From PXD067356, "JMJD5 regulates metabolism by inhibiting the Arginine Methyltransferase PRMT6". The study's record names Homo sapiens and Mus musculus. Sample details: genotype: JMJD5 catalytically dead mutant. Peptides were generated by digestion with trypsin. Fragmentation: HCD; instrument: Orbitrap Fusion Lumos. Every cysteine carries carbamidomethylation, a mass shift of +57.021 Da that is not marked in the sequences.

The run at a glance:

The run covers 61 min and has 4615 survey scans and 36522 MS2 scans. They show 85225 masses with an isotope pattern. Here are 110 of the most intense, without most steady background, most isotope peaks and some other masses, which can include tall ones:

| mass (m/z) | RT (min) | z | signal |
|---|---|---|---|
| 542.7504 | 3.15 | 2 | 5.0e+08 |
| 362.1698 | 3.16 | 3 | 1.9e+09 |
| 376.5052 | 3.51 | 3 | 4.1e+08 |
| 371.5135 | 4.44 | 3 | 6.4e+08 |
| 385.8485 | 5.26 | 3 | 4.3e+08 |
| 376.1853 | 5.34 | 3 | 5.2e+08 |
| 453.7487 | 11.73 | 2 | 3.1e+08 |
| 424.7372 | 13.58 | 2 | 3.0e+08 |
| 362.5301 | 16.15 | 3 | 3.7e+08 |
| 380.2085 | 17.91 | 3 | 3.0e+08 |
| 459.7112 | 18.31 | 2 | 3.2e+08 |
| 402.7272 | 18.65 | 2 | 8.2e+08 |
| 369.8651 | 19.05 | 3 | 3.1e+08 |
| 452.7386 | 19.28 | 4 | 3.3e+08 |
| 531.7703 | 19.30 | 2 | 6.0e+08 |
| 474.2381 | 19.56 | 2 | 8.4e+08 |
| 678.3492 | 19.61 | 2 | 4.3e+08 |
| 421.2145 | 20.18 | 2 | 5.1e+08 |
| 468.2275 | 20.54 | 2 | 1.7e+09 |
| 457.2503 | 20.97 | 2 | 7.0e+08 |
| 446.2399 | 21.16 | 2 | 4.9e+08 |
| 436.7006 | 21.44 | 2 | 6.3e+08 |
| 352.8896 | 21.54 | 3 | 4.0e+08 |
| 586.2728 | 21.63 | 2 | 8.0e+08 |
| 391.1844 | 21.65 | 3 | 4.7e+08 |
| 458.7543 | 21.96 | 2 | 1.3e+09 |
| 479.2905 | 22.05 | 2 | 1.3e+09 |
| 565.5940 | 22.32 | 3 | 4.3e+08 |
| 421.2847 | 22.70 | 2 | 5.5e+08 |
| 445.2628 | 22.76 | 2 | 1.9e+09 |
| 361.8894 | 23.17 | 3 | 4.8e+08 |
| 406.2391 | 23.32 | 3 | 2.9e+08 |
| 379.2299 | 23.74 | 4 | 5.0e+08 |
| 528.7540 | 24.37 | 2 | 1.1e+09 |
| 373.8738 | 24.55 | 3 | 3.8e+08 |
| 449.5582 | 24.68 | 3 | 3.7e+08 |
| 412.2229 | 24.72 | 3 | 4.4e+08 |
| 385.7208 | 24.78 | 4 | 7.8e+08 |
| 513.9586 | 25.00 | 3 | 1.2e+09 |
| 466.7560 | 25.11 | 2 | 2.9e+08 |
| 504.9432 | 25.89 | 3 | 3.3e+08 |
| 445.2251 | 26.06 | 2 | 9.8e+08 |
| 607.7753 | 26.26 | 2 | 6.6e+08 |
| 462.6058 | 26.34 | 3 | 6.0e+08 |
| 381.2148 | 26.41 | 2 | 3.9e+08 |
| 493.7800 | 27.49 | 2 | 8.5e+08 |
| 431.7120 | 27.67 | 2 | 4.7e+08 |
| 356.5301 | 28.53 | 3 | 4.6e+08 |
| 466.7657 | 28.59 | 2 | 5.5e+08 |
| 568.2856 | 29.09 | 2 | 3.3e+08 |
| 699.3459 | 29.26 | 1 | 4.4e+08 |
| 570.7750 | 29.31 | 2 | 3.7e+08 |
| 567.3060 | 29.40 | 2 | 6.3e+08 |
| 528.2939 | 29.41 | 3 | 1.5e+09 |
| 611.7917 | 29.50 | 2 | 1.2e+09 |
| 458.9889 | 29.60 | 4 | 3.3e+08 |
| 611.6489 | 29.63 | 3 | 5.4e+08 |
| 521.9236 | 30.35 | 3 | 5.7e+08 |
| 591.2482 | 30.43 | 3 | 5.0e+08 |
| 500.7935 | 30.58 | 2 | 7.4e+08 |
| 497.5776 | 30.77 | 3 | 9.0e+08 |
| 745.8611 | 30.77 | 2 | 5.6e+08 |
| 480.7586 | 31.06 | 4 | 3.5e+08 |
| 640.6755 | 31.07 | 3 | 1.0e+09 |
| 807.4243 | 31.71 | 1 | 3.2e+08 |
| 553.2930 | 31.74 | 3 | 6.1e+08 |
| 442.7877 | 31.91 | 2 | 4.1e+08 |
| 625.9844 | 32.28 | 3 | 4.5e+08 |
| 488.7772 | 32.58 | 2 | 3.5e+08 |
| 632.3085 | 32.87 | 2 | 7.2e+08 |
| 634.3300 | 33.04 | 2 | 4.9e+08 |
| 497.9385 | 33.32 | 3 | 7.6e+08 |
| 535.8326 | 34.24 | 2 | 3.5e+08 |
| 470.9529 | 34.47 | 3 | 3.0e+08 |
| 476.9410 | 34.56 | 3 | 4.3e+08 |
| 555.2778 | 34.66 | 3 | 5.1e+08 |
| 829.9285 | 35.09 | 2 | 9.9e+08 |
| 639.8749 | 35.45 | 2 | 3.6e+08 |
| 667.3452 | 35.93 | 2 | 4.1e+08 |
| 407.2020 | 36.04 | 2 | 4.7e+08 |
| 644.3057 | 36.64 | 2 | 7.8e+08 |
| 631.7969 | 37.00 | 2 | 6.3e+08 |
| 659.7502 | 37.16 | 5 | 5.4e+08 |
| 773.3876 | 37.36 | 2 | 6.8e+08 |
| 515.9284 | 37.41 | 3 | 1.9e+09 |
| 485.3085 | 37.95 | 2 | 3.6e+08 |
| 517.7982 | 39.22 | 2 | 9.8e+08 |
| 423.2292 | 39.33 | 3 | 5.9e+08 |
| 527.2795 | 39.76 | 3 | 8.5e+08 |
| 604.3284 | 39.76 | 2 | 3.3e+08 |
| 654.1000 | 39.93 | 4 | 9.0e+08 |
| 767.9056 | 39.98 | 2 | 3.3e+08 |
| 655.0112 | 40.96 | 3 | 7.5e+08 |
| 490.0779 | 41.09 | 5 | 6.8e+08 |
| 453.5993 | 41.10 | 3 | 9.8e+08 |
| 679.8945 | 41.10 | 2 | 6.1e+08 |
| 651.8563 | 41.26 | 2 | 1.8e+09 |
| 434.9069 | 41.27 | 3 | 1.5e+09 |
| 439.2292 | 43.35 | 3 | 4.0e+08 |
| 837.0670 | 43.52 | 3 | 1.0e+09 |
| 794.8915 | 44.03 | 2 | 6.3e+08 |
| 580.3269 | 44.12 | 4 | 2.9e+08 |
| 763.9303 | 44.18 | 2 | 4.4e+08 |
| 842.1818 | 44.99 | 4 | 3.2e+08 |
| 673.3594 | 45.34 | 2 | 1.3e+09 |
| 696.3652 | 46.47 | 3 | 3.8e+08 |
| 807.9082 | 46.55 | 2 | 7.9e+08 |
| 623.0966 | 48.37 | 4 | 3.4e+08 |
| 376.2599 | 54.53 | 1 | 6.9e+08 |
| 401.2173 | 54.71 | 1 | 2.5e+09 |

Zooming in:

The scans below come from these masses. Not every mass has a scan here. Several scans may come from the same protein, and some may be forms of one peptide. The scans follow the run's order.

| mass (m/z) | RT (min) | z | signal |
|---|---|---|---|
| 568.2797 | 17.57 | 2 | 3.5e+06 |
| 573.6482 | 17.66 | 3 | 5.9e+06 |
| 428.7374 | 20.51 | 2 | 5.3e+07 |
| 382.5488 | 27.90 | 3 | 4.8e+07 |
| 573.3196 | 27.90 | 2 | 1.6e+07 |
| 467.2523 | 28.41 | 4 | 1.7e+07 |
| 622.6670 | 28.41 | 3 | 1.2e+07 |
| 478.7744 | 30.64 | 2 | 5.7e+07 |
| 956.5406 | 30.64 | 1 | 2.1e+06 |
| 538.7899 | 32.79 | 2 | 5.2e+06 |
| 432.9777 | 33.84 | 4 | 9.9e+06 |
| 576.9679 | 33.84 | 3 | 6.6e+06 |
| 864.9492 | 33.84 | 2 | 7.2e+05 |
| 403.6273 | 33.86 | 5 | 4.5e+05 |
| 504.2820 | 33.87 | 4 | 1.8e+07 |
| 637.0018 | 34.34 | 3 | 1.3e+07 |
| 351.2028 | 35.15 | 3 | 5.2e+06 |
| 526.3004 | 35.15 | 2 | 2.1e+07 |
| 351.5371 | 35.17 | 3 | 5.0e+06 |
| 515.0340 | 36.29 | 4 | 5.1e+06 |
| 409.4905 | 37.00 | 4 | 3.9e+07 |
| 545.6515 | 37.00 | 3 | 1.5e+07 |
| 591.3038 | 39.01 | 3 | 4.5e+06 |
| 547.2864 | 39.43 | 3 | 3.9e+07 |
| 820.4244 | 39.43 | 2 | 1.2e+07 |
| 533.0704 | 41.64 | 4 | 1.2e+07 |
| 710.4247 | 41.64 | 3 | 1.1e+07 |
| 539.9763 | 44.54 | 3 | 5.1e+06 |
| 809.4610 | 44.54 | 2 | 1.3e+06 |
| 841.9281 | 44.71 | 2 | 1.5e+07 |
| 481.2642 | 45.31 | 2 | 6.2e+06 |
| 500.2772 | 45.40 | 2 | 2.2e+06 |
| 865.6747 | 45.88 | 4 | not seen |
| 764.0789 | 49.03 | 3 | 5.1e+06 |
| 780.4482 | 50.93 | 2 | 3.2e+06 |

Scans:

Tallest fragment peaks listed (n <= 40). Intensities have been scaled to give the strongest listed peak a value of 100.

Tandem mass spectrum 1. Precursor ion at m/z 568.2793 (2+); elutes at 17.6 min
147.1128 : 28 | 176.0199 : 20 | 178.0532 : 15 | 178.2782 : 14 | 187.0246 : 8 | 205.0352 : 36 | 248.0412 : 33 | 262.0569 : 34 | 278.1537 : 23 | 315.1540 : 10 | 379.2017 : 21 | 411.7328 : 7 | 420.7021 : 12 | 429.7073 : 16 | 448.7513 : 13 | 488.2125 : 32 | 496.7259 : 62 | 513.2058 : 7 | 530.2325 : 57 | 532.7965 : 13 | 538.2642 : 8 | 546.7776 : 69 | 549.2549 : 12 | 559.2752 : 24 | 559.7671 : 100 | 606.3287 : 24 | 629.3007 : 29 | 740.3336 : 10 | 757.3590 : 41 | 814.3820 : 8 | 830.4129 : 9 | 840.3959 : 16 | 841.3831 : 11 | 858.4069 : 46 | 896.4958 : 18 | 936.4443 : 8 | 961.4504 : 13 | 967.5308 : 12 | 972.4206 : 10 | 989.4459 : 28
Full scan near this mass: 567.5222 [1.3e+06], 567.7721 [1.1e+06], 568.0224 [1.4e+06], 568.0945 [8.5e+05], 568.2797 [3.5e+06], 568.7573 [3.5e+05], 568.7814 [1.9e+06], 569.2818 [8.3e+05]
Annotated peaks: 147.1128: y1 | 278.1537: y2 | 379.2017: y3 | 606.3287: y5 | 936.4443: y9 | 530.2325: b5 | 629.3007: b6 | 315.1540: b6++ | 757.3590: b7 | 858.4069: b8 | 429.7073: b8++ | 989.4459: b9 | 513.2058: b5-NH3 | 740.3336: b7-NH3 | 840.3959: b8-H2O | 841.3831: b8-NH3 | 420.7021: b8-H2O++ | 972.4206: b9-NH3 | 830.4129: a8 | 961.4504: a9 | 559.2752: parent-H2O++ | 559.7671: parent-NH3++
Best candidate: (+43.01)-RASGDVQTMK
Est. probability: 0.85
Other possibilities: nothing close
Source protein: DENN domain-containing protein 4C (DENND4C, Q5VZ89)

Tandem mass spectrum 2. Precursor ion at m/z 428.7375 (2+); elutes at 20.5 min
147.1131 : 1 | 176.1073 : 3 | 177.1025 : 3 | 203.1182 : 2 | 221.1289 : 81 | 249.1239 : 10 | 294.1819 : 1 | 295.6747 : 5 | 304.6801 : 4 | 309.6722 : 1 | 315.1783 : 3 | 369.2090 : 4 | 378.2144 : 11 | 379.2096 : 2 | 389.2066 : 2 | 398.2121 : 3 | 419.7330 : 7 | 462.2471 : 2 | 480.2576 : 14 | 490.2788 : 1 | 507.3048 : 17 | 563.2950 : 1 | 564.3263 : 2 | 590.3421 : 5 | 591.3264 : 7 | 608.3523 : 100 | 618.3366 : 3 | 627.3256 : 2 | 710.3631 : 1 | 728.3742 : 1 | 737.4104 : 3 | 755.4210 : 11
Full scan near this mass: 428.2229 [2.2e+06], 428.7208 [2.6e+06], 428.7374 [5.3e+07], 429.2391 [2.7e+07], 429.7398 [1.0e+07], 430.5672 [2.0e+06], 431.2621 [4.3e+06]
Annotated peaks: 147.1131: y1 | 294.1819: y2 | 507.3048: y4 | 608.3523: y5 | 304.6801: y5++ | 755.4210: y6 | 378.2144: y6++ | 249.1239: b2 | 563.2950: b5 | 710.3631: b6 | 490.2788: y4-NH3 | 590.3421: y5-H2O | 591.3264: y5-NH3 | 295.6747: y5-H2O++ | 737.4104: y6-H2O | 369.2090: y6-H2O++ | 221.1289: a2 | 419.7330: parent-H2O++ | 315.1783: internal TGR | 462.2471: internal FTGR
Best candidate: TFTGRFK
Est. probability: 0.99
Other possibilities: nothing close
Source protein: DENN domain-containing protein 4C (DENND4C, Q5VZ89)

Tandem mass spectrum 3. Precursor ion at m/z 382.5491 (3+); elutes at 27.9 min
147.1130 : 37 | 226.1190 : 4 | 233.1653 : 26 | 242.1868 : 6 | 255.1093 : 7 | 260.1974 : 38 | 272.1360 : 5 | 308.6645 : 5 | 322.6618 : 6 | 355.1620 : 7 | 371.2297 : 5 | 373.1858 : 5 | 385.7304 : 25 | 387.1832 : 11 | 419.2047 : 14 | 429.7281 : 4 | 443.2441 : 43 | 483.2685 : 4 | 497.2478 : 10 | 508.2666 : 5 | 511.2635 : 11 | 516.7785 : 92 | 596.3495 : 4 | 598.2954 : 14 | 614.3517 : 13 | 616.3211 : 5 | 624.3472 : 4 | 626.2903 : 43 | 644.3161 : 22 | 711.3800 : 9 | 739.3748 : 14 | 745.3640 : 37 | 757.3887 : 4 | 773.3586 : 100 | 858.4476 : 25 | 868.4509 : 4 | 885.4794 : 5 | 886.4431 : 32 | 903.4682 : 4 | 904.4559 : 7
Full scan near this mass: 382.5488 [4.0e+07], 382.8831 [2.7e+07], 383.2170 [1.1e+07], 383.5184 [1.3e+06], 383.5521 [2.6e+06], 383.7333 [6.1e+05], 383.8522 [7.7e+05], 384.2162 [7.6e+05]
Annotated peaks: 147.1130: y1 | 260.1974: y2 | 614.3517: y5 | 385.7304: y6++ | 885.4794: y7 | 443.2441: y7++ | 516.7785: y8++ | 886.4431: b7 | 242.1868: y2-H2O | 371.2297: y3-H2O | 868.4509: y7-NH3 | 508.2666: y8-NH3++ | 233.1653: a2 | 858.4476: a7 | 226.1190: internal PQ | 272.1360: internal DR | 355.1620: internal PQE | 419.2047: internal FDR | 497.2478: internal DRPQ | 511.2635: internal RPQE
Best candidate: LFDRPQELK
Est. probability: 0.99
Other possibilities: nothing close
Source protein: DENN domain-containing protein 4C (DENND4C, Q5VZ89)

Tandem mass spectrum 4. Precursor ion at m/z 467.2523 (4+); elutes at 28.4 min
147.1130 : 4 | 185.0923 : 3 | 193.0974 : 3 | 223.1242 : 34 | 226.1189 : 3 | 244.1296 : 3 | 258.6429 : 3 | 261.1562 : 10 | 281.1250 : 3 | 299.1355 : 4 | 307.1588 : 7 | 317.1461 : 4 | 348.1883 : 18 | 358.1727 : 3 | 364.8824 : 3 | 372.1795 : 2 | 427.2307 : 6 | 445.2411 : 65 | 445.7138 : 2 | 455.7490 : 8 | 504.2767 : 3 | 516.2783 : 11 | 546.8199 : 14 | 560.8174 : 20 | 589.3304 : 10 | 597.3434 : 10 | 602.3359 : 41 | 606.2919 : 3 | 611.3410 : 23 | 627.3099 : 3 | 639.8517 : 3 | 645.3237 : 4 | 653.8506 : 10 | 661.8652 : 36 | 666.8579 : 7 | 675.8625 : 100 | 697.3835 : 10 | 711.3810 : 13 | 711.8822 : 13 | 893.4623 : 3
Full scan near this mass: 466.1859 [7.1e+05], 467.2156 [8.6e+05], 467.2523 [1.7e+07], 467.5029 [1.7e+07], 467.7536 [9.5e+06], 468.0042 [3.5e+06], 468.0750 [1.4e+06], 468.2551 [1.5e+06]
Annotated peaks: 147.1130: y1 | 261.1562: y2 | 348.1883: y3 | 445.2411: y4 | 223.1242: y4++ | 516.2783: y5 | 258.6429: y5++ | 645.3237: y6 | 455.7490: b7++ | 504.2767: b8++ | 560.8174: b9++ | 611.3410: b10++ | 675.8625: b11++ | 711.3810: b12++ | 244.1296: y2-NH3 | 427.2307: y4-H2O | 627.3099: y6-H2O | 893.4623: b7-NH3 | 602.3359: b10-H2O++ | 666.8579: b11-H2O++ | 193.0974: a2 | 185.0923: internal PS | 281.1250: internal PSN-H2O | 299.1355: internal PSN | 711.8822: b12++ isotope
Best candidate: GYRTYLRPITEAPSNK
Est. probability: 0.99
Other possibilities: nothing close
Source protein: DENN domain-containing protein 4C (DENND4C, Q5VZ89)

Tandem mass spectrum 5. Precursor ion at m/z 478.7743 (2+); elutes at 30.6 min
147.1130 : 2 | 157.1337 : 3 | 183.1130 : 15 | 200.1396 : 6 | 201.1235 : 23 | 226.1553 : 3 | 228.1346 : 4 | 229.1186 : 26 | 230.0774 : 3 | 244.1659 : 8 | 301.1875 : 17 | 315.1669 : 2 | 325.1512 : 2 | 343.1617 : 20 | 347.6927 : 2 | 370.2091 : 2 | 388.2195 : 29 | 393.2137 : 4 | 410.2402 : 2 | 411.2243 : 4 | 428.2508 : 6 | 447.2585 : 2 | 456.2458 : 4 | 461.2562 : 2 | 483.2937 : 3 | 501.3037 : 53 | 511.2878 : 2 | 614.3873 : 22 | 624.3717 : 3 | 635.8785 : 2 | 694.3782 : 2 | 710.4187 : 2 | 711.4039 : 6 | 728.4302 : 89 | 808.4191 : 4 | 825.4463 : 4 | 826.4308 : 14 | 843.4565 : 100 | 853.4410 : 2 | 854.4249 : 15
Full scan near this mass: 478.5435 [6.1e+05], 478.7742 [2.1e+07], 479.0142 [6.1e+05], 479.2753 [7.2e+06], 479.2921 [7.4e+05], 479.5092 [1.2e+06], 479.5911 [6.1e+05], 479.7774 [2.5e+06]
Annotated peaks: 147.1130: y1 | 244.1659: y2 | 301.1875: y3 | 388.2195: y4 | 501.3037: y5 | 614.3873: y6 | 728.4302: y7 | 843.4565: y8 | 229.1186: b2 | 343.1617: b3 | 456.2458: b4 | 226.1553: y2-H2O | 370.2091: y4-H2O | 483.2937: y5-H2O | 710.4187: y7-H2O | 711.4039: y7-NH3 | 825.4463: y8-H2O | 826.4308: y8-NH3 | 325.1512: b3-H2O | 201.1235: a2 | 315.1669: a3 | 428.2508: a4 | 200.1396: internal NI-CO | 228.1346: internal NI | 230.0774: internal DN
Best candidate: LDNILSGPK
Est. probability: 0.99
Other possibilities: nothing close
Source protein: DENN domain-containing protein 4C (DENND4C, Q5VZ89)

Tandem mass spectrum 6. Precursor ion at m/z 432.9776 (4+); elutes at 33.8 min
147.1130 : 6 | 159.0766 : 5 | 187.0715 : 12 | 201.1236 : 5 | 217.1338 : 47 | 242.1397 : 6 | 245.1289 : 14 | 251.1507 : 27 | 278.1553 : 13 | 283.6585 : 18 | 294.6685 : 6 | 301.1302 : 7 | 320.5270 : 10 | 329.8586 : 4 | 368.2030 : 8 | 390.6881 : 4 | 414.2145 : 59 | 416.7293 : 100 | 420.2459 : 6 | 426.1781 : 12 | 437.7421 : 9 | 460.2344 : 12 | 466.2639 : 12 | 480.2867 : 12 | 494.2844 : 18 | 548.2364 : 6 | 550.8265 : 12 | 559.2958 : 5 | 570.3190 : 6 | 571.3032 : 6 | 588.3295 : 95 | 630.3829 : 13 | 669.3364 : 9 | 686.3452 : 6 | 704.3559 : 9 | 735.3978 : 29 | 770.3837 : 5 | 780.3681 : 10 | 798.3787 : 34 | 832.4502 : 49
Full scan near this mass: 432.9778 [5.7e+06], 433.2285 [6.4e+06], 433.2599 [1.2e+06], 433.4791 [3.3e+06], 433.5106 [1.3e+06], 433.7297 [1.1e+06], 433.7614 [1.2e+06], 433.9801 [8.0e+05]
Annotated peaks: 147.1130: y1 | 278.1553: y2 | 588.3295: y5 | 294.6685: y5++ | 735.3978: y6 | 368.2030: y6++ | 832.4502: y7 | 416.7293: y7++ | 466.2639: y8++ | 559.2958: y10++ | 251.1507: b2 | 414.2145: b3 | 669.3364: b6 | 798.3787: b7 | 571.3032: y5-NH3 | 780.3681: b7-H2O | 390.6881: b7-H2O++ | 770.3837: a7 | 159.0766: internal TG | 187.0715: internal GE | 217.1338: internal PF-CO | 245.1289: internal PF | 301.1302: internal HY | 686.3452: internal PFPRGM
Best candidate: LHYPTGEVPFPRGMK
Est. probability: 0.99
Other possibilities: nothing close
Source protein: DENN domain-containing protein 4C (DENND4C, Q5VZ89)

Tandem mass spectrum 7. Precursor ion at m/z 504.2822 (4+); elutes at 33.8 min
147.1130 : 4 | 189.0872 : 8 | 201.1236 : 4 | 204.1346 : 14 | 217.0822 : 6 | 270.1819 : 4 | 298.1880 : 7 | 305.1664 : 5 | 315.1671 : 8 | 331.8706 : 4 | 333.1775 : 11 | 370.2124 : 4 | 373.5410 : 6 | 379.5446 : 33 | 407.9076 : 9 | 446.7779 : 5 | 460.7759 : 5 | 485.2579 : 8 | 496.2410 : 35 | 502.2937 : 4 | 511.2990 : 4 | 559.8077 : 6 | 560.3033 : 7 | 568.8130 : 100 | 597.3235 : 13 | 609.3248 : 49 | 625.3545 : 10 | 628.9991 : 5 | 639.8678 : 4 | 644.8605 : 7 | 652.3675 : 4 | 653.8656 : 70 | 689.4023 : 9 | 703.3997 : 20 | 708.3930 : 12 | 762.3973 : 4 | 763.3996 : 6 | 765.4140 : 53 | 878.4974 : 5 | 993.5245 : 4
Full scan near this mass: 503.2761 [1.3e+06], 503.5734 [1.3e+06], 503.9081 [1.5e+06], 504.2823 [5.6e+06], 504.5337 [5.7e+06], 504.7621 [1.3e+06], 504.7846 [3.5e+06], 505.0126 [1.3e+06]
Annotated peaks: 147.1130: y1 | 204.1346: y2 | 333.1775: y3 | 496.2410: y4 | 609.3248: y5 | 305.1664: y5++ | 708.3930: y6 | 765.4140: y7 | 878.4974: y8 | 993.5245: y9 | 485.2579: b4 | 460.7759: b8++ | 511.2990: b9++ | 568.8130: b10++ | 379.5446: b10+++ | 625.3545: b11++ | 653.8656: b12++ | 703.3997: b13++ | 315.1671: y3-H2O | 502.2937: b9-H2O++ | 559.8077: b10-H2O++ | 560.3033: b10-NH3++ | 644.8605: b12-H2O++ | 189.0872: internal TD-CO | 217.0822: internal TD | 270.1819: internal IGV | 597.3235: internal PLTDIG
Best candidate: RGRDKPPLTDIGVLYEGK
Est. probability: 0.99
Other possibilities: nothing close
Source protein: DENN domain-containing protein 4C (DENND4C, Q5VZ89)

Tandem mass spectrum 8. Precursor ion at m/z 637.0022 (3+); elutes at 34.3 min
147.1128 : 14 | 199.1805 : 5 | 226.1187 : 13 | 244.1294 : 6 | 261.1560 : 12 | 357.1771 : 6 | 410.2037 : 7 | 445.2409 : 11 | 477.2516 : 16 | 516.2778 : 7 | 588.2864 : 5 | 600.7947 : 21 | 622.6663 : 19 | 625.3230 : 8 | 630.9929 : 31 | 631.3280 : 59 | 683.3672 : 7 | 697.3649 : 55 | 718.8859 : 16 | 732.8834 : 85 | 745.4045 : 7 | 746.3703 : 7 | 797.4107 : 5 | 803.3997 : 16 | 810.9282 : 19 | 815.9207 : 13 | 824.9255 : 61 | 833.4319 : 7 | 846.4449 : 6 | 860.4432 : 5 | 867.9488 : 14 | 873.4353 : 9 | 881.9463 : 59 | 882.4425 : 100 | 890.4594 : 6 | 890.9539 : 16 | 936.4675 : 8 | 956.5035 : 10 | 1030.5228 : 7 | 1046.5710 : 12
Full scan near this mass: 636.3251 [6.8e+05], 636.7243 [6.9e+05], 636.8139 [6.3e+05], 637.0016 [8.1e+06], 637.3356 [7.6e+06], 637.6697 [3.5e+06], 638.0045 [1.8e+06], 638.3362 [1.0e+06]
Annotated peaks: 147.1128: y1 | 261.1560: y2 | 445.2409: y4 | 516.2778: y5 | 746.3703: y7 | 956.5035: y9 | 745.4045: y13++ | 477.2516: b7++ | 697.3649: b11++ | 732.8834: b12++ | 824.9255: b14++ | 881.9463: b15++ | 244.1294: y2-NH3 | 936.4675: b7-NH3 | 815.9207: b14-H2O++ | 873.4353: b15-NH3++ | 630.9929: parent-H2O+++ | 631.3280: parent-NH3+++ | 882.4425: b15++ isotope
Best candidate: (+43.01)-GYRTYLRPITEAPSNK
Est. probability: 0.35
Other possibilities: nothing close
Source protein: DENN domain-containing protein 4C (DENND4C, Q5VZ89), if the peptide is right

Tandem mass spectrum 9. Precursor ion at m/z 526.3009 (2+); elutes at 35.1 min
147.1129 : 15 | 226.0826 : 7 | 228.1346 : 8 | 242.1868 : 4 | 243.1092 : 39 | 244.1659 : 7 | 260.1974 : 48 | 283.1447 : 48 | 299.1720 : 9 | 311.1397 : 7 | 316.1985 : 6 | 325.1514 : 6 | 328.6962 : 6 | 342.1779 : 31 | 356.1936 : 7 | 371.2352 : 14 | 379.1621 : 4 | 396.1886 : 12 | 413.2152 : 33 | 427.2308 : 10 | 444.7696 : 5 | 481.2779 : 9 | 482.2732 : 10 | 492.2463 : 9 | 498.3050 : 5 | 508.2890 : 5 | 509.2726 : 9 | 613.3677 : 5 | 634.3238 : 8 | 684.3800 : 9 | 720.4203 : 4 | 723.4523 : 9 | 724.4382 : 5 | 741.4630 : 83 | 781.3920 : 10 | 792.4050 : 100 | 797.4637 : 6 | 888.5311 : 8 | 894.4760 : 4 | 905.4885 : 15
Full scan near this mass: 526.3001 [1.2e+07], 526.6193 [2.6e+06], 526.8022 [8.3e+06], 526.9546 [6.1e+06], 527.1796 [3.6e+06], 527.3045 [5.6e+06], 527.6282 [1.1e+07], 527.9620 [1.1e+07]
Annotated peaks: 147.1129: y1 | 260.1974: y2 | 741.4630: y6 | 371.2352: y6++ | 888.5311: y7 | 444.7696: y7++ | 311.1397: b2 | 792.4050: b6 | 905.4885: b7 | 242.1868: y2-H2O | 723.4523: y6-H2O | 724.4382: y6-NH3 | 283.1447: a2 | 482.2732: internal PRLD | 498.3050: internal RLDL
Best candidate: YFPRLDLK
Est. probability: 0.99
Other possibilities: nothing close
Source protein: DENN domain-containing protein 4C (DENND4C, Q5VZ89)

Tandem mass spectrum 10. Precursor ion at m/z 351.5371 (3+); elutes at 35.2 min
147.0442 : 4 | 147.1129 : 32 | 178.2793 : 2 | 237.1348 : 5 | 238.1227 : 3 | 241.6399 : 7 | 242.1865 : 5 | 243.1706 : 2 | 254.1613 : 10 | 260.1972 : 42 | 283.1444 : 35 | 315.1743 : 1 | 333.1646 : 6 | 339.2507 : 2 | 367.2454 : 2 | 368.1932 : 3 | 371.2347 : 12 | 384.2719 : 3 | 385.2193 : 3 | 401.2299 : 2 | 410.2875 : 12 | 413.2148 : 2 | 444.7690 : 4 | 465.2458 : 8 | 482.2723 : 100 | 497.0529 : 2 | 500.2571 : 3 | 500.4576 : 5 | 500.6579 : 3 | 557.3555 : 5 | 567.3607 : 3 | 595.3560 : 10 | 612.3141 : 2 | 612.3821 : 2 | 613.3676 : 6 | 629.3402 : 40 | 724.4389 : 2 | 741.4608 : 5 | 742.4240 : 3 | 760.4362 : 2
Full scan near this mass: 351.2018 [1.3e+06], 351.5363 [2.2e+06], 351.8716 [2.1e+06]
Annotated peaks: 147.1129: y1 | 260.1972: y2 | 741.4608: y6 | 371.2347: y6++ | 444.7690: y7++ | 242.1865: y2-H2O | 243.1706: y2-NH3 | 724.4389: y6-NH3 | 283.1444: a2 | 367.2454: internal PRL | 385.2193: internal RLD | 401.2299: internal FPR | 482.2723: internal PRLD | 595.3560: internal PRLDL
Best candidate: YFPRLDLK isolated at M+1
Est. probability: 0.99
Other possibilities: nothing close
Source protein: DENN domain-containing protein 4C (DENND4C, Q5VZ89)

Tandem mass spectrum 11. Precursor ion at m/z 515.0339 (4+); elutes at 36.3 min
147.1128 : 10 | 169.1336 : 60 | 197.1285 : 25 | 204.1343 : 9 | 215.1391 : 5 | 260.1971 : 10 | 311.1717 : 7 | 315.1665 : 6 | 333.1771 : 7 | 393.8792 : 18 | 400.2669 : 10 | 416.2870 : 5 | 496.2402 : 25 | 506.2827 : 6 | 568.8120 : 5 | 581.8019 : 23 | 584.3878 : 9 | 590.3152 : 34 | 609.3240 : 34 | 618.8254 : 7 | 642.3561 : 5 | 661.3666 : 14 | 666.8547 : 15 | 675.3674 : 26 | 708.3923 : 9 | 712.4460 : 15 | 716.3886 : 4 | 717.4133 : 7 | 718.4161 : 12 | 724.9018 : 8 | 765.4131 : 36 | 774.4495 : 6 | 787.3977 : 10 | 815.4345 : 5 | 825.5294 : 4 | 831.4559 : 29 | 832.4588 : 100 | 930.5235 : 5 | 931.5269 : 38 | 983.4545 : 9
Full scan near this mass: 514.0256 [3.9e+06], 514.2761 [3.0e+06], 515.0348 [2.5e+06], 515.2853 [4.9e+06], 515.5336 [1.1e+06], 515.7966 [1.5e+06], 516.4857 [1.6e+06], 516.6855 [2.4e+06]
Annotated peaks: 147.1128: y1 | 204.1343: y2 | 333.1771: y3 | 496.2402: y4 | 609.3240: y5 | 708.3923: y6 | 765.4131: y7 | 590.3152: b10++ | 393.8792: b10+++ | 675.3674: b12++ | 724.9018: b13++ | 315.1665: y3-H2O | 832.4588: b7-H2O | 581.8019: b10-NH3++ | 666.8547: b12-NH3++ | 716.3886: b13-NH3++ | 197.1285: internal LT-H2O | 215.1391: internal LT
Best candidate: (+43.01)-RGRDKPPLTDIGVLYEGK
Est. probability: 0.35
Other possibilities: nothing close
Source protein: DENN domain-containing protein 4C (DENND4C, Q5VZ89), if the peptide is right

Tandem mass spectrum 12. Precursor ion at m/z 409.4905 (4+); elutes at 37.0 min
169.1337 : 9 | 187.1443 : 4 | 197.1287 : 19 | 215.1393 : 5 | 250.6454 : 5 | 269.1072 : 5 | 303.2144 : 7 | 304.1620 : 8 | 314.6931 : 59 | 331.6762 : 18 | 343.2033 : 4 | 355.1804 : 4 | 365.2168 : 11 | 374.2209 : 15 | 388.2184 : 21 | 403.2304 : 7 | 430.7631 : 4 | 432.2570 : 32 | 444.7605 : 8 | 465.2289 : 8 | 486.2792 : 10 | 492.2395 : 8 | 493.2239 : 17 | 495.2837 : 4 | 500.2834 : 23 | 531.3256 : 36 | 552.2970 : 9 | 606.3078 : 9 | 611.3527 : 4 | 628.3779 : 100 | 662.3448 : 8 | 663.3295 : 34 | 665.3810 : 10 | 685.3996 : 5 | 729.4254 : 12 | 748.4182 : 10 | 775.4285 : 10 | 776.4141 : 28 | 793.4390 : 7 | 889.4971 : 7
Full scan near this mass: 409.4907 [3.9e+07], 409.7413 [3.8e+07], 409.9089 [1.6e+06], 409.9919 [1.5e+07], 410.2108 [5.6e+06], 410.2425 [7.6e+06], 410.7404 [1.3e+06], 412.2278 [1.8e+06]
Annotated peaks: 303.2144: y2 | 432.2570: y3 | 531.3256: y4 | 628.3779: y5 | 314.6931: y5++ | 729.4254: y6 | 365.2168: y6++ | 793.4390: b7 | 611.3527: y5-NH3 | 355.1804: b3-H2O | 492.2395: b4-H2O | 493.2239: b4-NH3 | 606.3078: b5-NH3 | 662.3448: b6-H2O | 663.3295: b6-NH3 | 331.6762: b6-H2O++ | 775.4285: b7-H2O | 776.4141: b7-NH3 | 388.2184: b7-H2O++ | 889.4971: b8-NH3 | 444.7605: b8-H2O++ | 495.2837: b9-H2O++ | 169.1337: internal PV-CO | 187.1443: internal LT-CO | 197.1287: internal PV | 215.1393: internal LT | 269.1072: internal MH
Best candidate: QLMHLGLLTPVERK
Est. probability: 0.90
Other possibilities: nothing close
Source protein: DENN domain-containing protein 4C (DENND4C, Q5VZ89)

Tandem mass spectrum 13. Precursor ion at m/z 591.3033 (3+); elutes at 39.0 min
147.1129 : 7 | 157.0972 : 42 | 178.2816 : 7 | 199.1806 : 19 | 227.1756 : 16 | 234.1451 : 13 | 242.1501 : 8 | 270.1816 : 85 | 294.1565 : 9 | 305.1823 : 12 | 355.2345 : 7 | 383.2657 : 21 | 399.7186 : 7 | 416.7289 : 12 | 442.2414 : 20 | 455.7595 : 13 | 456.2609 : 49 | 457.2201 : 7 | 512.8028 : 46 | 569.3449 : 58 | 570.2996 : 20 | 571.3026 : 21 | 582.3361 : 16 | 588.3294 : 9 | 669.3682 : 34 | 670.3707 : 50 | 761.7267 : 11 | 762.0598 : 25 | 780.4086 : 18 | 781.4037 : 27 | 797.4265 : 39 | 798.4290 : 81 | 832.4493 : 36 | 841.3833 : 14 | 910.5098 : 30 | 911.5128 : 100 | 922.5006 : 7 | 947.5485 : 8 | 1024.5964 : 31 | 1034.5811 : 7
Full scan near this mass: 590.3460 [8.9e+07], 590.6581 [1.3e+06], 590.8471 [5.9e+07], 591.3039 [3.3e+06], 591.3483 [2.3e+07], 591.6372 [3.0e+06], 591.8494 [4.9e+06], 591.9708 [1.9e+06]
Relative to scan 6, this peptide measures about 43.01 Da heavier. Shared peaks include scan 6's y1, y5, y7 and y7++. Moved by the same mass: scan 6's b2 to 294.1565, b3 to 457.2201, b7 to 841.3833.
Annotated peaks: 147.1129: y1 | 588.3294: y5 | 832.4493: y7 | 416.7289: y7++ | 157.0972: b1 | 294.1565: b2 | 457.2201: b3 | 841.3833: b7 | 571.3026: y5-NH3
Best candidate: (+43.01)-LHYPTGEVPFPRGMK
Est. probability: 0.90
Other possibilities: nothing close
Source protein: DENN domain-containing protein 4C (DENND4C, Q5VZ89)

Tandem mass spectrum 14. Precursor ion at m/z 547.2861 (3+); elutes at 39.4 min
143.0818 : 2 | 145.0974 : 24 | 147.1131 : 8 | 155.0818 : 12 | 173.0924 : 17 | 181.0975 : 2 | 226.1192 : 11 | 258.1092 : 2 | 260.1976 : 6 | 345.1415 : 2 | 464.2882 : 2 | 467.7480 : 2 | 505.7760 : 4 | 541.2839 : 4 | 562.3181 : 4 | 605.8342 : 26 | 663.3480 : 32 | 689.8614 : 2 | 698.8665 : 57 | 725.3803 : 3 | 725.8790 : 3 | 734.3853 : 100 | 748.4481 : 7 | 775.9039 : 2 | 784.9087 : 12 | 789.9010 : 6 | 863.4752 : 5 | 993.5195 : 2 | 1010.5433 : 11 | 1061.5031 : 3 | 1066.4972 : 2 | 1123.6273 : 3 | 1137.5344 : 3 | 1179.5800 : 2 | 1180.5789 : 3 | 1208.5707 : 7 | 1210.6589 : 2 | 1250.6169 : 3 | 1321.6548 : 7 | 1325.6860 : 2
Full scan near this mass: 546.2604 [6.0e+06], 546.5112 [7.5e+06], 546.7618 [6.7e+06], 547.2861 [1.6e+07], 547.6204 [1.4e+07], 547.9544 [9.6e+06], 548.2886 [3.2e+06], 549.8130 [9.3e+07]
Annotated peaks: 147.1131: y1 | 260.1976: y2 | 464.2882: y4 | 748.4481: y6 | 863.4752: y7 | 1010.5433: y8 | 505.7760: y8++ | 1123.6273: y9 | 562.3181: y9++ | 1210.6589: y10 | 605.8342: y10++ | 1325.6860: y11 | 663.3480: y11++ | 698.8665: y12++ | 734.3853: y13++ | 784.9087: y14++ | 173.0924: b2 | 993.5195: y8-NH3 | 689.8614: y12-H2O++ | 725.3803: y13-H2O++ | 775.9039: y14-H2O++ | 155.0818: b2-H2O | 226.1192: b3-H2O | 145.0974: a2 | 541.2839: parent-H2O+++ | 143.0818: internal AA | 258.1092: internal AAD | 345.1415: internal AADS | 725.8790: y13-H2O++ isotope
Best candidate: ATAADSLFDRQGFLK
Est. probability: 0.99
Other possibilities: nothing close
Source protein: DENN domain-containing protein 4C (DENND4C, Q5VZ89)

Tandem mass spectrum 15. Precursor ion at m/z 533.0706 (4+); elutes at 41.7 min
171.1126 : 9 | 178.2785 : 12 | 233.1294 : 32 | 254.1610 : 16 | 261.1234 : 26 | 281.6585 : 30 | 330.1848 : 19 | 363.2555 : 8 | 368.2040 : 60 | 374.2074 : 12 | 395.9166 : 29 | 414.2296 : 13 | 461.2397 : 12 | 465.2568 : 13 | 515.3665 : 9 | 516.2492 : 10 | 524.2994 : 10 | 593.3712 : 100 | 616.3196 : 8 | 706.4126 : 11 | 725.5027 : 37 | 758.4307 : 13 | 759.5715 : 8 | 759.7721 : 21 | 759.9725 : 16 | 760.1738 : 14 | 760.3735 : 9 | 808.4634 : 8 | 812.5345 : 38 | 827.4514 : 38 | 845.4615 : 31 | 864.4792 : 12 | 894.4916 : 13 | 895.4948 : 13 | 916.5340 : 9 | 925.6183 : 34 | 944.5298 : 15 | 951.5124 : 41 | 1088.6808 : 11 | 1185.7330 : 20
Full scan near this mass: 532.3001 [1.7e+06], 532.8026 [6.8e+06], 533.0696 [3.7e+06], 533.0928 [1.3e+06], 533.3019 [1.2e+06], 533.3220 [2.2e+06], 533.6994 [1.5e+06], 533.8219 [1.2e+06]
Annotated peaks: 515.3665: y4 | 725.5027: y6 | 363.2555: y6++ | 812.5345: y7 | 925.6183: y8 | 1088.6808: y9 | 1185.7330: y10 | 593.3712: y10++ | 395.9166: y10+++ | 254.1610: b2 | 368.2040: b3 | 465.2568: b4 | 233.1294: b4++ | 281.6585: b5++ | 330.1848: b6++ | 758.4307: b7 | 845.4615: b8 | 944.5298: b9 | 827.4514: b8-H2O | 414.2296: b8-H2O++ | 916.5340: a9 | 261.1234: internal PY | 374.2074: internal PYL | 461.2397: internal PYLS
Best candidate: RPNPPPVSVPYLSPLVLRK
Est. probability: 0.99
Other possibilities: nothing close
Source protein: DENN domain-containing protein 4C (DENND4C, Q5VZ89)

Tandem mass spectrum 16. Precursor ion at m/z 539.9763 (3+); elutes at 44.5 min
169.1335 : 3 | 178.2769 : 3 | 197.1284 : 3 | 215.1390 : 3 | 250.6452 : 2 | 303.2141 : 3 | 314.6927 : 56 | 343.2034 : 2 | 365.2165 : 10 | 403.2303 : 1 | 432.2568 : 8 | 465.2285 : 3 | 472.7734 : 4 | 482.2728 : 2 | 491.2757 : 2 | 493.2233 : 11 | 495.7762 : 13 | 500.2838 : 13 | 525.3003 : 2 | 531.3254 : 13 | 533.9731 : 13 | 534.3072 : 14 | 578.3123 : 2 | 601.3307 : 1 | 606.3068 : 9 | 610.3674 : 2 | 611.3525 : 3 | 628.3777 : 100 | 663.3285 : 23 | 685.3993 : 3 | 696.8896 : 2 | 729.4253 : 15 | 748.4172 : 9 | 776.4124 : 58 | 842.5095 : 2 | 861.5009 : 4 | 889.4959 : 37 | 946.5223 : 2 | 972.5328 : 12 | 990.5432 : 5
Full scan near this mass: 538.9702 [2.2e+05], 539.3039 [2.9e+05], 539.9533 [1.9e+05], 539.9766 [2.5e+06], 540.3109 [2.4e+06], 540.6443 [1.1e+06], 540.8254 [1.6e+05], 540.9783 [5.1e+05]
Against scan 12, this peptide measures about 17.03 Da lighter. Shared peaks include that scan's y2, y3, y4, y5, y5++, y6 and y6++. Shifted by that mass: scan 12's b7 to 776.4124.
Annotated peaks: 303.2141: y2 | 432.2568: y3 | 531.3254: y4 | 628.3777: y5 | 314.6927: y5++ | 729.4253: y6 | 365.2165: y6++ | 842.5095: y7 | 493.2233: b4 | 606.3068: b5 | 663.3285: b6 | 776.4124: b7 | 889.4959: b8 | 990.5432: b9 | 495.7762: b9++ | 610.3674: y5-H2O | 611.3525: y5-NH3 | 972.5328: b9-H2O | 197.1284: a2 | 465.2285: a4 | 578.3123: a5 | 748.4172: a7 | 861.5009: a8 | 533.9731: parent-H2O+++ | 215.1390: internal LT | 482.2728: internal PVER | 534.3072: parent-H2O+++ isotope
Best candidate: (-17.03)-QLMHLGLLTPVERK
Est. probability: 0.99
Other possibilities: nothing close
Source protein: DENN domain-containing protein 4C (DENND4C, Q5VZ89)

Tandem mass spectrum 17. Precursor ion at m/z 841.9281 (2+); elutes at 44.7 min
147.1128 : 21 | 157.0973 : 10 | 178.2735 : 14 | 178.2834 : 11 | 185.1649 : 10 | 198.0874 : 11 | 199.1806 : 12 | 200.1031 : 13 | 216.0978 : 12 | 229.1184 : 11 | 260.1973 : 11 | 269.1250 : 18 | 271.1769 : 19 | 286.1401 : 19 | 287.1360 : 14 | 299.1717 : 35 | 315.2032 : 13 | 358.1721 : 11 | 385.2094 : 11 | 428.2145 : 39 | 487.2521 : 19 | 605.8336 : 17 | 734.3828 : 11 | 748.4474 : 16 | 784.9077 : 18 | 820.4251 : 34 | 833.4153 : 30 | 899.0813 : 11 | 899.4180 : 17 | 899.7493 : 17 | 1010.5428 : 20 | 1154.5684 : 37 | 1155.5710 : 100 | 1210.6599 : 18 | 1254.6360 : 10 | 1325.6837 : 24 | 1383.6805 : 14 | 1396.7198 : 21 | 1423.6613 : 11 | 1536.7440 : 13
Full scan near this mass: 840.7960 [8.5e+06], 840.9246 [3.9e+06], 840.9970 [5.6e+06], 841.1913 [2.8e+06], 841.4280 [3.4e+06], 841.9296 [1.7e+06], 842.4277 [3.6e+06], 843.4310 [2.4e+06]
Relative to scan 14, the neutral mass is about 43.01 Da heavier. Recurring here: scan 14's y2, y6, y8, y10, y10++, y11, y13++ and y14++. Moved by the same mass: that scan's b2 to 216.0978.
Annotated peaks: 147.1128: y1 | 260.1973: y2 | 748.4474: y6 | 1010.5428: y8 | 1210.6599: y10 | 605.8336: y10++ | 1325.6837: y11 | 1396.7198: y12 | 734.3828: y13++ | 784.9077: y14++ | 216.0978: b2 | 287.1360: b3 | 358.1721: b4 | 1423.6613: b13 | 1536.7440: b14 | 198.0874: b2-H2O | 269.1250: b3-H2O | 833.4153: parent-NH3++
Best candidate: (+43.01)-ATAADSLFDRQGFLK
Est. probability: 0.80
Other possibilities: nothing close
Source protein: DENN domain-containing protein 4C (DENND4C, Q5VZ89), if the peptide is right

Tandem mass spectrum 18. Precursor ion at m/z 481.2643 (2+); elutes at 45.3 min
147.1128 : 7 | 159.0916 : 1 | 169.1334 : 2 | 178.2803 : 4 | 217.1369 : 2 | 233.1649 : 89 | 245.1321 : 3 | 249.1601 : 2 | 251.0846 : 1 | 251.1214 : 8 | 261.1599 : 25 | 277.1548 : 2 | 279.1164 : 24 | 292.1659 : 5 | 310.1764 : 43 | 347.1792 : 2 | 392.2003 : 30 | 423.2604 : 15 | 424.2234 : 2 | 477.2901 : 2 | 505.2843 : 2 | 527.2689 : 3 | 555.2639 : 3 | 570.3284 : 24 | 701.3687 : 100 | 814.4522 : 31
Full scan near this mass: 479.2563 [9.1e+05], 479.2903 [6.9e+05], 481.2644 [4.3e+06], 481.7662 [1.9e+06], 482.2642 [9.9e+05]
Annotated peaks: 147.1128: y1 | 310.1764: y2 | 423.2604: y3 | 570.3284: y4 | 701.3687: y5 | 814.4522: y6 | 261.1599: b2 | 392.2003: b3 | 292.1659: y2-H2O | 277.1548: y4-NH3++ | 233.1649: a2 | 217.1369: internal LM-CO | 245.1321: internal LM | 251.1214: internal MF-CO | 279.1164: internal MF | 424.2234: internal FIY | 505.2843: internal LMFI | 555.2639: internal MFIY
Best candidate: FLMFIYK
Est. probability: 0.99
Other possibilities: nothing close
Source protein: DENN domain-containing protein 4C (DENND4C, Q5VZ89)

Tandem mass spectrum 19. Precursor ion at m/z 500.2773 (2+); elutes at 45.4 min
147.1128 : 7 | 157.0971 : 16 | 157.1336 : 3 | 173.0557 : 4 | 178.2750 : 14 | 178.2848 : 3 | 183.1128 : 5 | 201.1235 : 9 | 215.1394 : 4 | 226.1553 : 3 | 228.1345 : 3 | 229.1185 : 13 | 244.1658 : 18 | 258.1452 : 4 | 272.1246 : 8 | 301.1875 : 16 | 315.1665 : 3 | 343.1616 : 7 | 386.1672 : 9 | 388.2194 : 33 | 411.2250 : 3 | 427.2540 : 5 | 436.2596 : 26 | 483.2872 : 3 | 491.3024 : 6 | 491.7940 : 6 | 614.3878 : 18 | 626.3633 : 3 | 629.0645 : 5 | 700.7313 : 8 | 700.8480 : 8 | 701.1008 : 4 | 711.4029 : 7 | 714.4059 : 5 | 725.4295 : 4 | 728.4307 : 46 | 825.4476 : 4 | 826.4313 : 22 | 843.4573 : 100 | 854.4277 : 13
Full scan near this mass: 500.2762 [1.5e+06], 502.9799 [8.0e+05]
Against scan 5, this peptide measures about 43.01 Da heavier. Shared peaks include that scan's y1, y2, y3, y4, y6, y7 and y8. Moved by the same mass: that scan's b2 to 272.1246, b3 to 386.1672.
Annotated peaks: 147.1128: y1 | 244.1658: y2 | 301.1875: y3 | 388.2194: y4 | 614.3878: y6 | 728.4307: y7 | 843.4573: y8 | 157.0971: b1 | 272.1246: b2 | 386.1672: b3 | 226.1553: y2-H2O | 711.4029: y7-NH3 | 825.4476: y8-H2O | 826.4313: y8-NH3 | 183.1128: internal LS-H2O | 201.1235: internal LS | 228.1345: internal NI | 258.1452: internal LSG | 343.1616: internal DNI
Best candidate: (+43.01)-LDNILSGPK
Est. probability: 0.85
Other possibilities: nothing close
Source protein: DENN domain-containing protein 4C (DENND4C, Q5VZ89)

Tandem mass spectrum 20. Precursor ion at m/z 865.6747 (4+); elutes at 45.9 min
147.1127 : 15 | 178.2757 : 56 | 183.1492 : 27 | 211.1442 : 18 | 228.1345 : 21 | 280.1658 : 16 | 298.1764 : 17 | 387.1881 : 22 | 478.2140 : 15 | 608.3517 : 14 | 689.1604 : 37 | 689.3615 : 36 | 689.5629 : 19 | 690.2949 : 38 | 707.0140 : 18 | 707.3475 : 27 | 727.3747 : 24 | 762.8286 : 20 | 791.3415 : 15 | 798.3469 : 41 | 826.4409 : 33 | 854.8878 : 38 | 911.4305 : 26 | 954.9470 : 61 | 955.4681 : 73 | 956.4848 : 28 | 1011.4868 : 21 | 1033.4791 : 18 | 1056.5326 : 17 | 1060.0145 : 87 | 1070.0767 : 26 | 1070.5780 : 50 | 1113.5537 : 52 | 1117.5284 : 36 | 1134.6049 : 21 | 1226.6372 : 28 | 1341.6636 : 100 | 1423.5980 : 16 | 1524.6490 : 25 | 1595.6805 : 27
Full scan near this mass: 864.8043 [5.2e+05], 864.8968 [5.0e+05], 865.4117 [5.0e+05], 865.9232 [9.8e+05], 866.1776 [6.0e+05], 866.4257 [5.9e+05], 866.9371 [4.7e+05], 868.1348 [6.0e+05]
Annotated peaks: 147.1127: y1 | 478.2140: y4 | 690.2949: y6 | 791.3415: y7 | 1033.4791: y10 | 1423.5980: y13 | 1524.6490: y14 | 762.8286: y14++ | 1595.6805: y15 | 798.3469: y15++ | 854.8878: y16++ | 911.4305: y17++ | 954.9470: y18++ | 1011.4868: y19++ | 1060.0145: y20++ | 707.0140: y20+++ | 1117.5284: y21++ | 727.3747: b6 | 826.4409: b7 | 1056.5326: b9 | 1113.5537: b10 | 1226.6372: b11 | 1341.6636: b12 | 956.4848: b27+++ | 183.1492: internal PL-CO | 211.1442: internal PL | 228.1345: internal VQ | 280.1658: internal PLS-H2O | 298.1764: internal PLS | 387.1881: internal VETG | 707.3475: y20+++ isotope
Best candidate: VVQREDVETGLDPLSLLATECTGGKTPDSEDK
Est. probability: 0.99
Other possibilities: nothing close
Source protein: DENN domain-containing protein 4C (DENND4C, Q5VZ89)

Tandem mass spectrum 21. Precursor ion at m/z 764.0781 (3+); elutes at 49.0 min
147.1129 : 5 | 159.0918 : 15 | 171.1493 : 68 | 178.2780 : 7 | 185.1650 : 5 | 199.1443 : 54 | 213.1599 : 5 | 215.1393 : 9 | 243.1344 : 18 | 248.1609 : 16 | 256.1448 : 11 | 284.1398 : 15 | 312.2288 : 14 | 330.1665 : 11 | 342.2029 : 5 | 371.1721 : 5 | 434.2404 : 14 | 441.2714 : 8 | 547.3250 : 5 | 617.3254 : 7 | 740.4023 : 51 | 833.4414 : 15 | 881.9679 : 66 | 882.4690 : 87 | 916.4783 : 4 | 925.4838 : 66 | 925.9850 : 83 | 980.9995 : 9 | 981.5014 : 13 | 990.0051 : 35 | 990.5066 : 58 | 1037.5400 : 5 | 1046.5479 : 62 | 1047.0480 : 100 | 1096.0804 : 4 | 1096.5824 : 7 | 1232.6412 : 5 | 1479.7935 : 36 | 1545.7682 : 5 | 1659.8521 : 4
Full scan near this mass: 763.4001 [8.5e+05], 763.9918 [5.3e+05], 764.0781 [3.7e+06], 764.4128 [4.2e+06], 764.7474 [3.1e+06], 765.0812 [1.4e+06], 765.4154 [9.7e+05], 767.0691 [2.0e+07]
Annotated peaks: 147.1129: y1 | 248.1609: y2 | 434.2404: y3 | 547.3250: y4 | 1479.7935: y13 | 740.4023: y13++ | 833.4414: y14++ | 881.9679: y15++ | 925.4838: y16++ | 990.0051: y17++ | 1046.5479: y18++ | 1096.0804: y19++ | 199.1443: b2 | 312.2288: b3 | 441.2714: b4 | 916.4783: y16-H2O++ | 980.9995: y17-H2O++ | 981.5014: y17-NH3++ | 1037.5400: y18-H2O++ | 171.1493: a2 | 185.1650: internal VL-CO | 213.1599: internal VL | 215.1393: internal LE-CO | 243.1344: internal LE | 256.1448: internal PW-CO | 284.1398: internal PW | 330.1665: internal LES | 342.2029: internal VLE | 371.1721: internal SPW | 159.0918: immonium W | 882.4690: y15++ isotope | 925.9850: y16++ isotope | 990.5066: y17++ isotope | 1047.0480: y18++ isotope | 1096.5824: y19++ isotope
Best candidate: VVLESPWPSSTRSGIFLWTK
Est. probability: 0.99
Other possibilities: nothing close
Source protein: DENN domain-containing protein 4C (DENND4C, Q5VZ89)

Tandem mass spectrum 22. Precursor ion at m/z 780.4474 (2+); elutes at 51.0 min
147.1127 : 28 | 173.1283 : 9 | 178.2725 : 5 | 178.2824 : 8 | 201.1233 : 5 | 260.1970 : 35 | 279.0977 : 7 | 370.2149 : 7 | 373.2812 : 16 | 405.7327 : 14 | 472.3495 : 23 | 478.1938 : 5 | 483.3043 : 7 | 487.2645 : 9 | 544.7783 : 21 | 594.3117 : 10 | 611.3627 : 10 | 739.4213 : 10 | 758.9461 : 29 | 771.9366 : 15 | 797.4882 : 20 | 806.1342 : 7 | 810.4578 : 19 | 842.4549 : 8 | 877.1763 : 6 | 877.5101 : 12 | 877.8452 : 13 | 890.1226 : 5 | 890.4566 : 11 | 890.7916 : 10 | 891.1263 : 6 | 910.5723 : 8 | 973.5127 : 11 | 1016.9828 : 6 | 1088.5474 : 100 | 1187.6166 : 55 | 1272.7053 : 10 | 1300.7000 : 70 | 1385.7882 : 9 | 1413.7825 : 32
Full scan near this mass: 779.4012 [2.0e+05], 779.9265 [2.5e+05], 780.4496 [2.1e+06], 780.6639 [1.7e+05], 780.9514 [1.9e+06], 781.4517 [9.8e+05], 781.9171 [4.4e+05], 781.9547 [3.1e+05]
Annotated peaks: 147.1127: y1 | 260.1970: y2 | 373.2812: y3 | 472.3495: y4 | 483.3043: b4 | 611.3627: b5 | 739.4213: b6 | 810.4578: b7 | 405.7327: b7++ | 973.5127: b8 | 487.2645: b8++ | 1088.5474: b9 | 544.7783: b9++ | 1187.6166: b10 | 594.3117: b10++ | 1300.7000: b11 | 1413.7825: b12 | 1272.7053: a11 | 1385.7882: a12 | 771.9366: parent-NH3++ | 279.0977: internal YD | 478.1938: internal QAYD
Best candidate: (+43.01)-VRALQQAYDVLIK
Est. probability: 0.30
Other possibilities: nothing close
Source protein: DENN domain-containing protein 4C (DENND4C, Q5VZ89), if the peptide is right

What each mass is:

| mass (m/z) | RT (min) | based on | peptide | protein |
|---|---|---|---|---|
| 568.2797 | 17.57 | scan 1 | (+43.01)-RASGDVQTMK | DENND4C |
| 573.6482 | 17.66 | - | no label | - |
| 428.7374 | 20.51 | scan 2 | TFTGRFK | DENND4C |
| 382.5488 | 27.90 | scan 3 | LFDRPQELK | DENND4C |
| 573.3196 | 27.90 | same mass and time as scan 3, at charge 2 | LFDRPQELK | DENND4C |
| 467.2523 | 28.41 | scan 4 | GYRTYLRPITEAPSNK | DENND4C |
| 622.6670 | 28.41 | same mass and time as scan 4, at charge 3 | GYRTYLRPITEAPSNK | DENND4C |
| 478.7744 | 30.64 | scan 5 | LDNILSGPK | DENND4C |
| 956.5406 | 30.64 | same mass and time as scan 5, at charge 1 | LDNILSGPK | DENND4C |
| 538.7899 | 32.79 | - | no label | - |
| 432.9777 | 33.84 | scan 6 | LHYPTGEVPFPRGMK | DENND4C |
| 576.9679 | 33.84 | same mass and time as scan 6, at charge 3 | LHYPTGEVPFPRGMK | DENND4C |
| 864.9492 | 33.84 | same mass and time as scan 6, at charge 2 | LHYPTGEVPFPRGMK | DENND4C |
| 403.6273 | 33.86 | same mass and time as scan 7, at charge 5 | RGRDKPPLTDIGVLYEGK | DENND4C |
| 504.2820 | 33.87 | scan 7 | RGRDKPPLTDIGVLYEGK | DENND4C |
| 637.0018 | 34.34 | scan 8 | (+43.01)-GYRTYLRPITEAPSNK (only a guess) | DENND4C, if the peptide is right |
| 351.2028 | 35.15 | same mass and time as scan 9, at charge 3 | YFPRLDLK | DENND4C |
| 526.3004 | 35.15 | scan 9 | YFPRLDLK | DENND4C |
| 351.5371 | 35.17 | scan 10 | YFPRLDLK isolated at M+1 | DENND4C |
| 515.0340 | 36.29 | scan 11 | (+43.01)-RGRDKPPLTDIGVLYEGK (only a guess) | DENND4C, if the peptide is right |
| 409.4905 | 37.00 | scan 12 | QLMHLGLLTPVERK | DENND4C |
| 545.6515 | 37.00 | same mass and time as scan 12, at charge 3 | QLMHLGLLTPVERK | DENND4C |
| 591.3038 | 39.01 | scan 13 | (+43.01)-LHYPTGEVPFPRGMK | DENND4C |
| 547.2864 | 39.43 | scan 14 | ATAADSLFDRQGFLK | DENND4C |
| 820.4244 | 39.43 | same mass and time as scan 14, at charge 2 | ATAADSLFDRQGFLK | DENND4C |
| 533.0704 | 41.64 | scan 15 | RPNPPPVSVPYLSPLVLRK | DENND4C |
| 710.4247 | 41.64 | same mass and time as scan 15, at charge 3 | RPNPPPVSVPYLSPLVLRK | DENND4C |
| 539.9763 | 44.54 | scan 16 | (-17.03)-QLMHLGLLTPVERK | DENND4C |
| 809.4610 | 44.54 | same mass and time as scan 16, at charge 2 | (-17.03)-QLMHLGLLTPVERK | DENND4C |
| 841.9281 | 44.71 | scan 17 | (+43.01)-ATAADSLFDRQGFLK (uncertain) | DENND4C, if the peptide is right |
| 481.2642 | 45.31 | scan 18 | FLMFIYK | DENND4C |
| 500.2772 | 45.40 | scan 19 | (+43.01)-LDNILSGPK | DENND4C |
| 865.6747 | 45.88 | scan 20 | VVQREDVETGLDPLSLLATECTGGKTPDSEDK | DENND4C |
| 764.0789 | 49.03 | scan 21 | VVLESPWPSSTRSGIFLWTK | DENND4C |
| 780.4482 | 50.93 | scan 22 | (+43.01)-VRALQQAYDVLIK (only a guess) | DENND4C, if the peptide is right |

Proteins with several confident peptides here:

- Scans 1, 2, 3, 4, 5, 6, 7, 9, 10, 12, 13, 14, 15, 16, 18, 19, 20 and 21: 14 peptides of DENN domain-containing protein 4C (DENND4C, Q5VZ89). These scans cover residues 91-108, 288-301, 328-334, 576-606, 710-726, 864-883, 1191-1222, 1305-1311, 1350-1358, 1445-1459, 1611-1620 and 1677-1695 of its 1909 residues. Scans 8, 11, 17 and 22 may belong here too.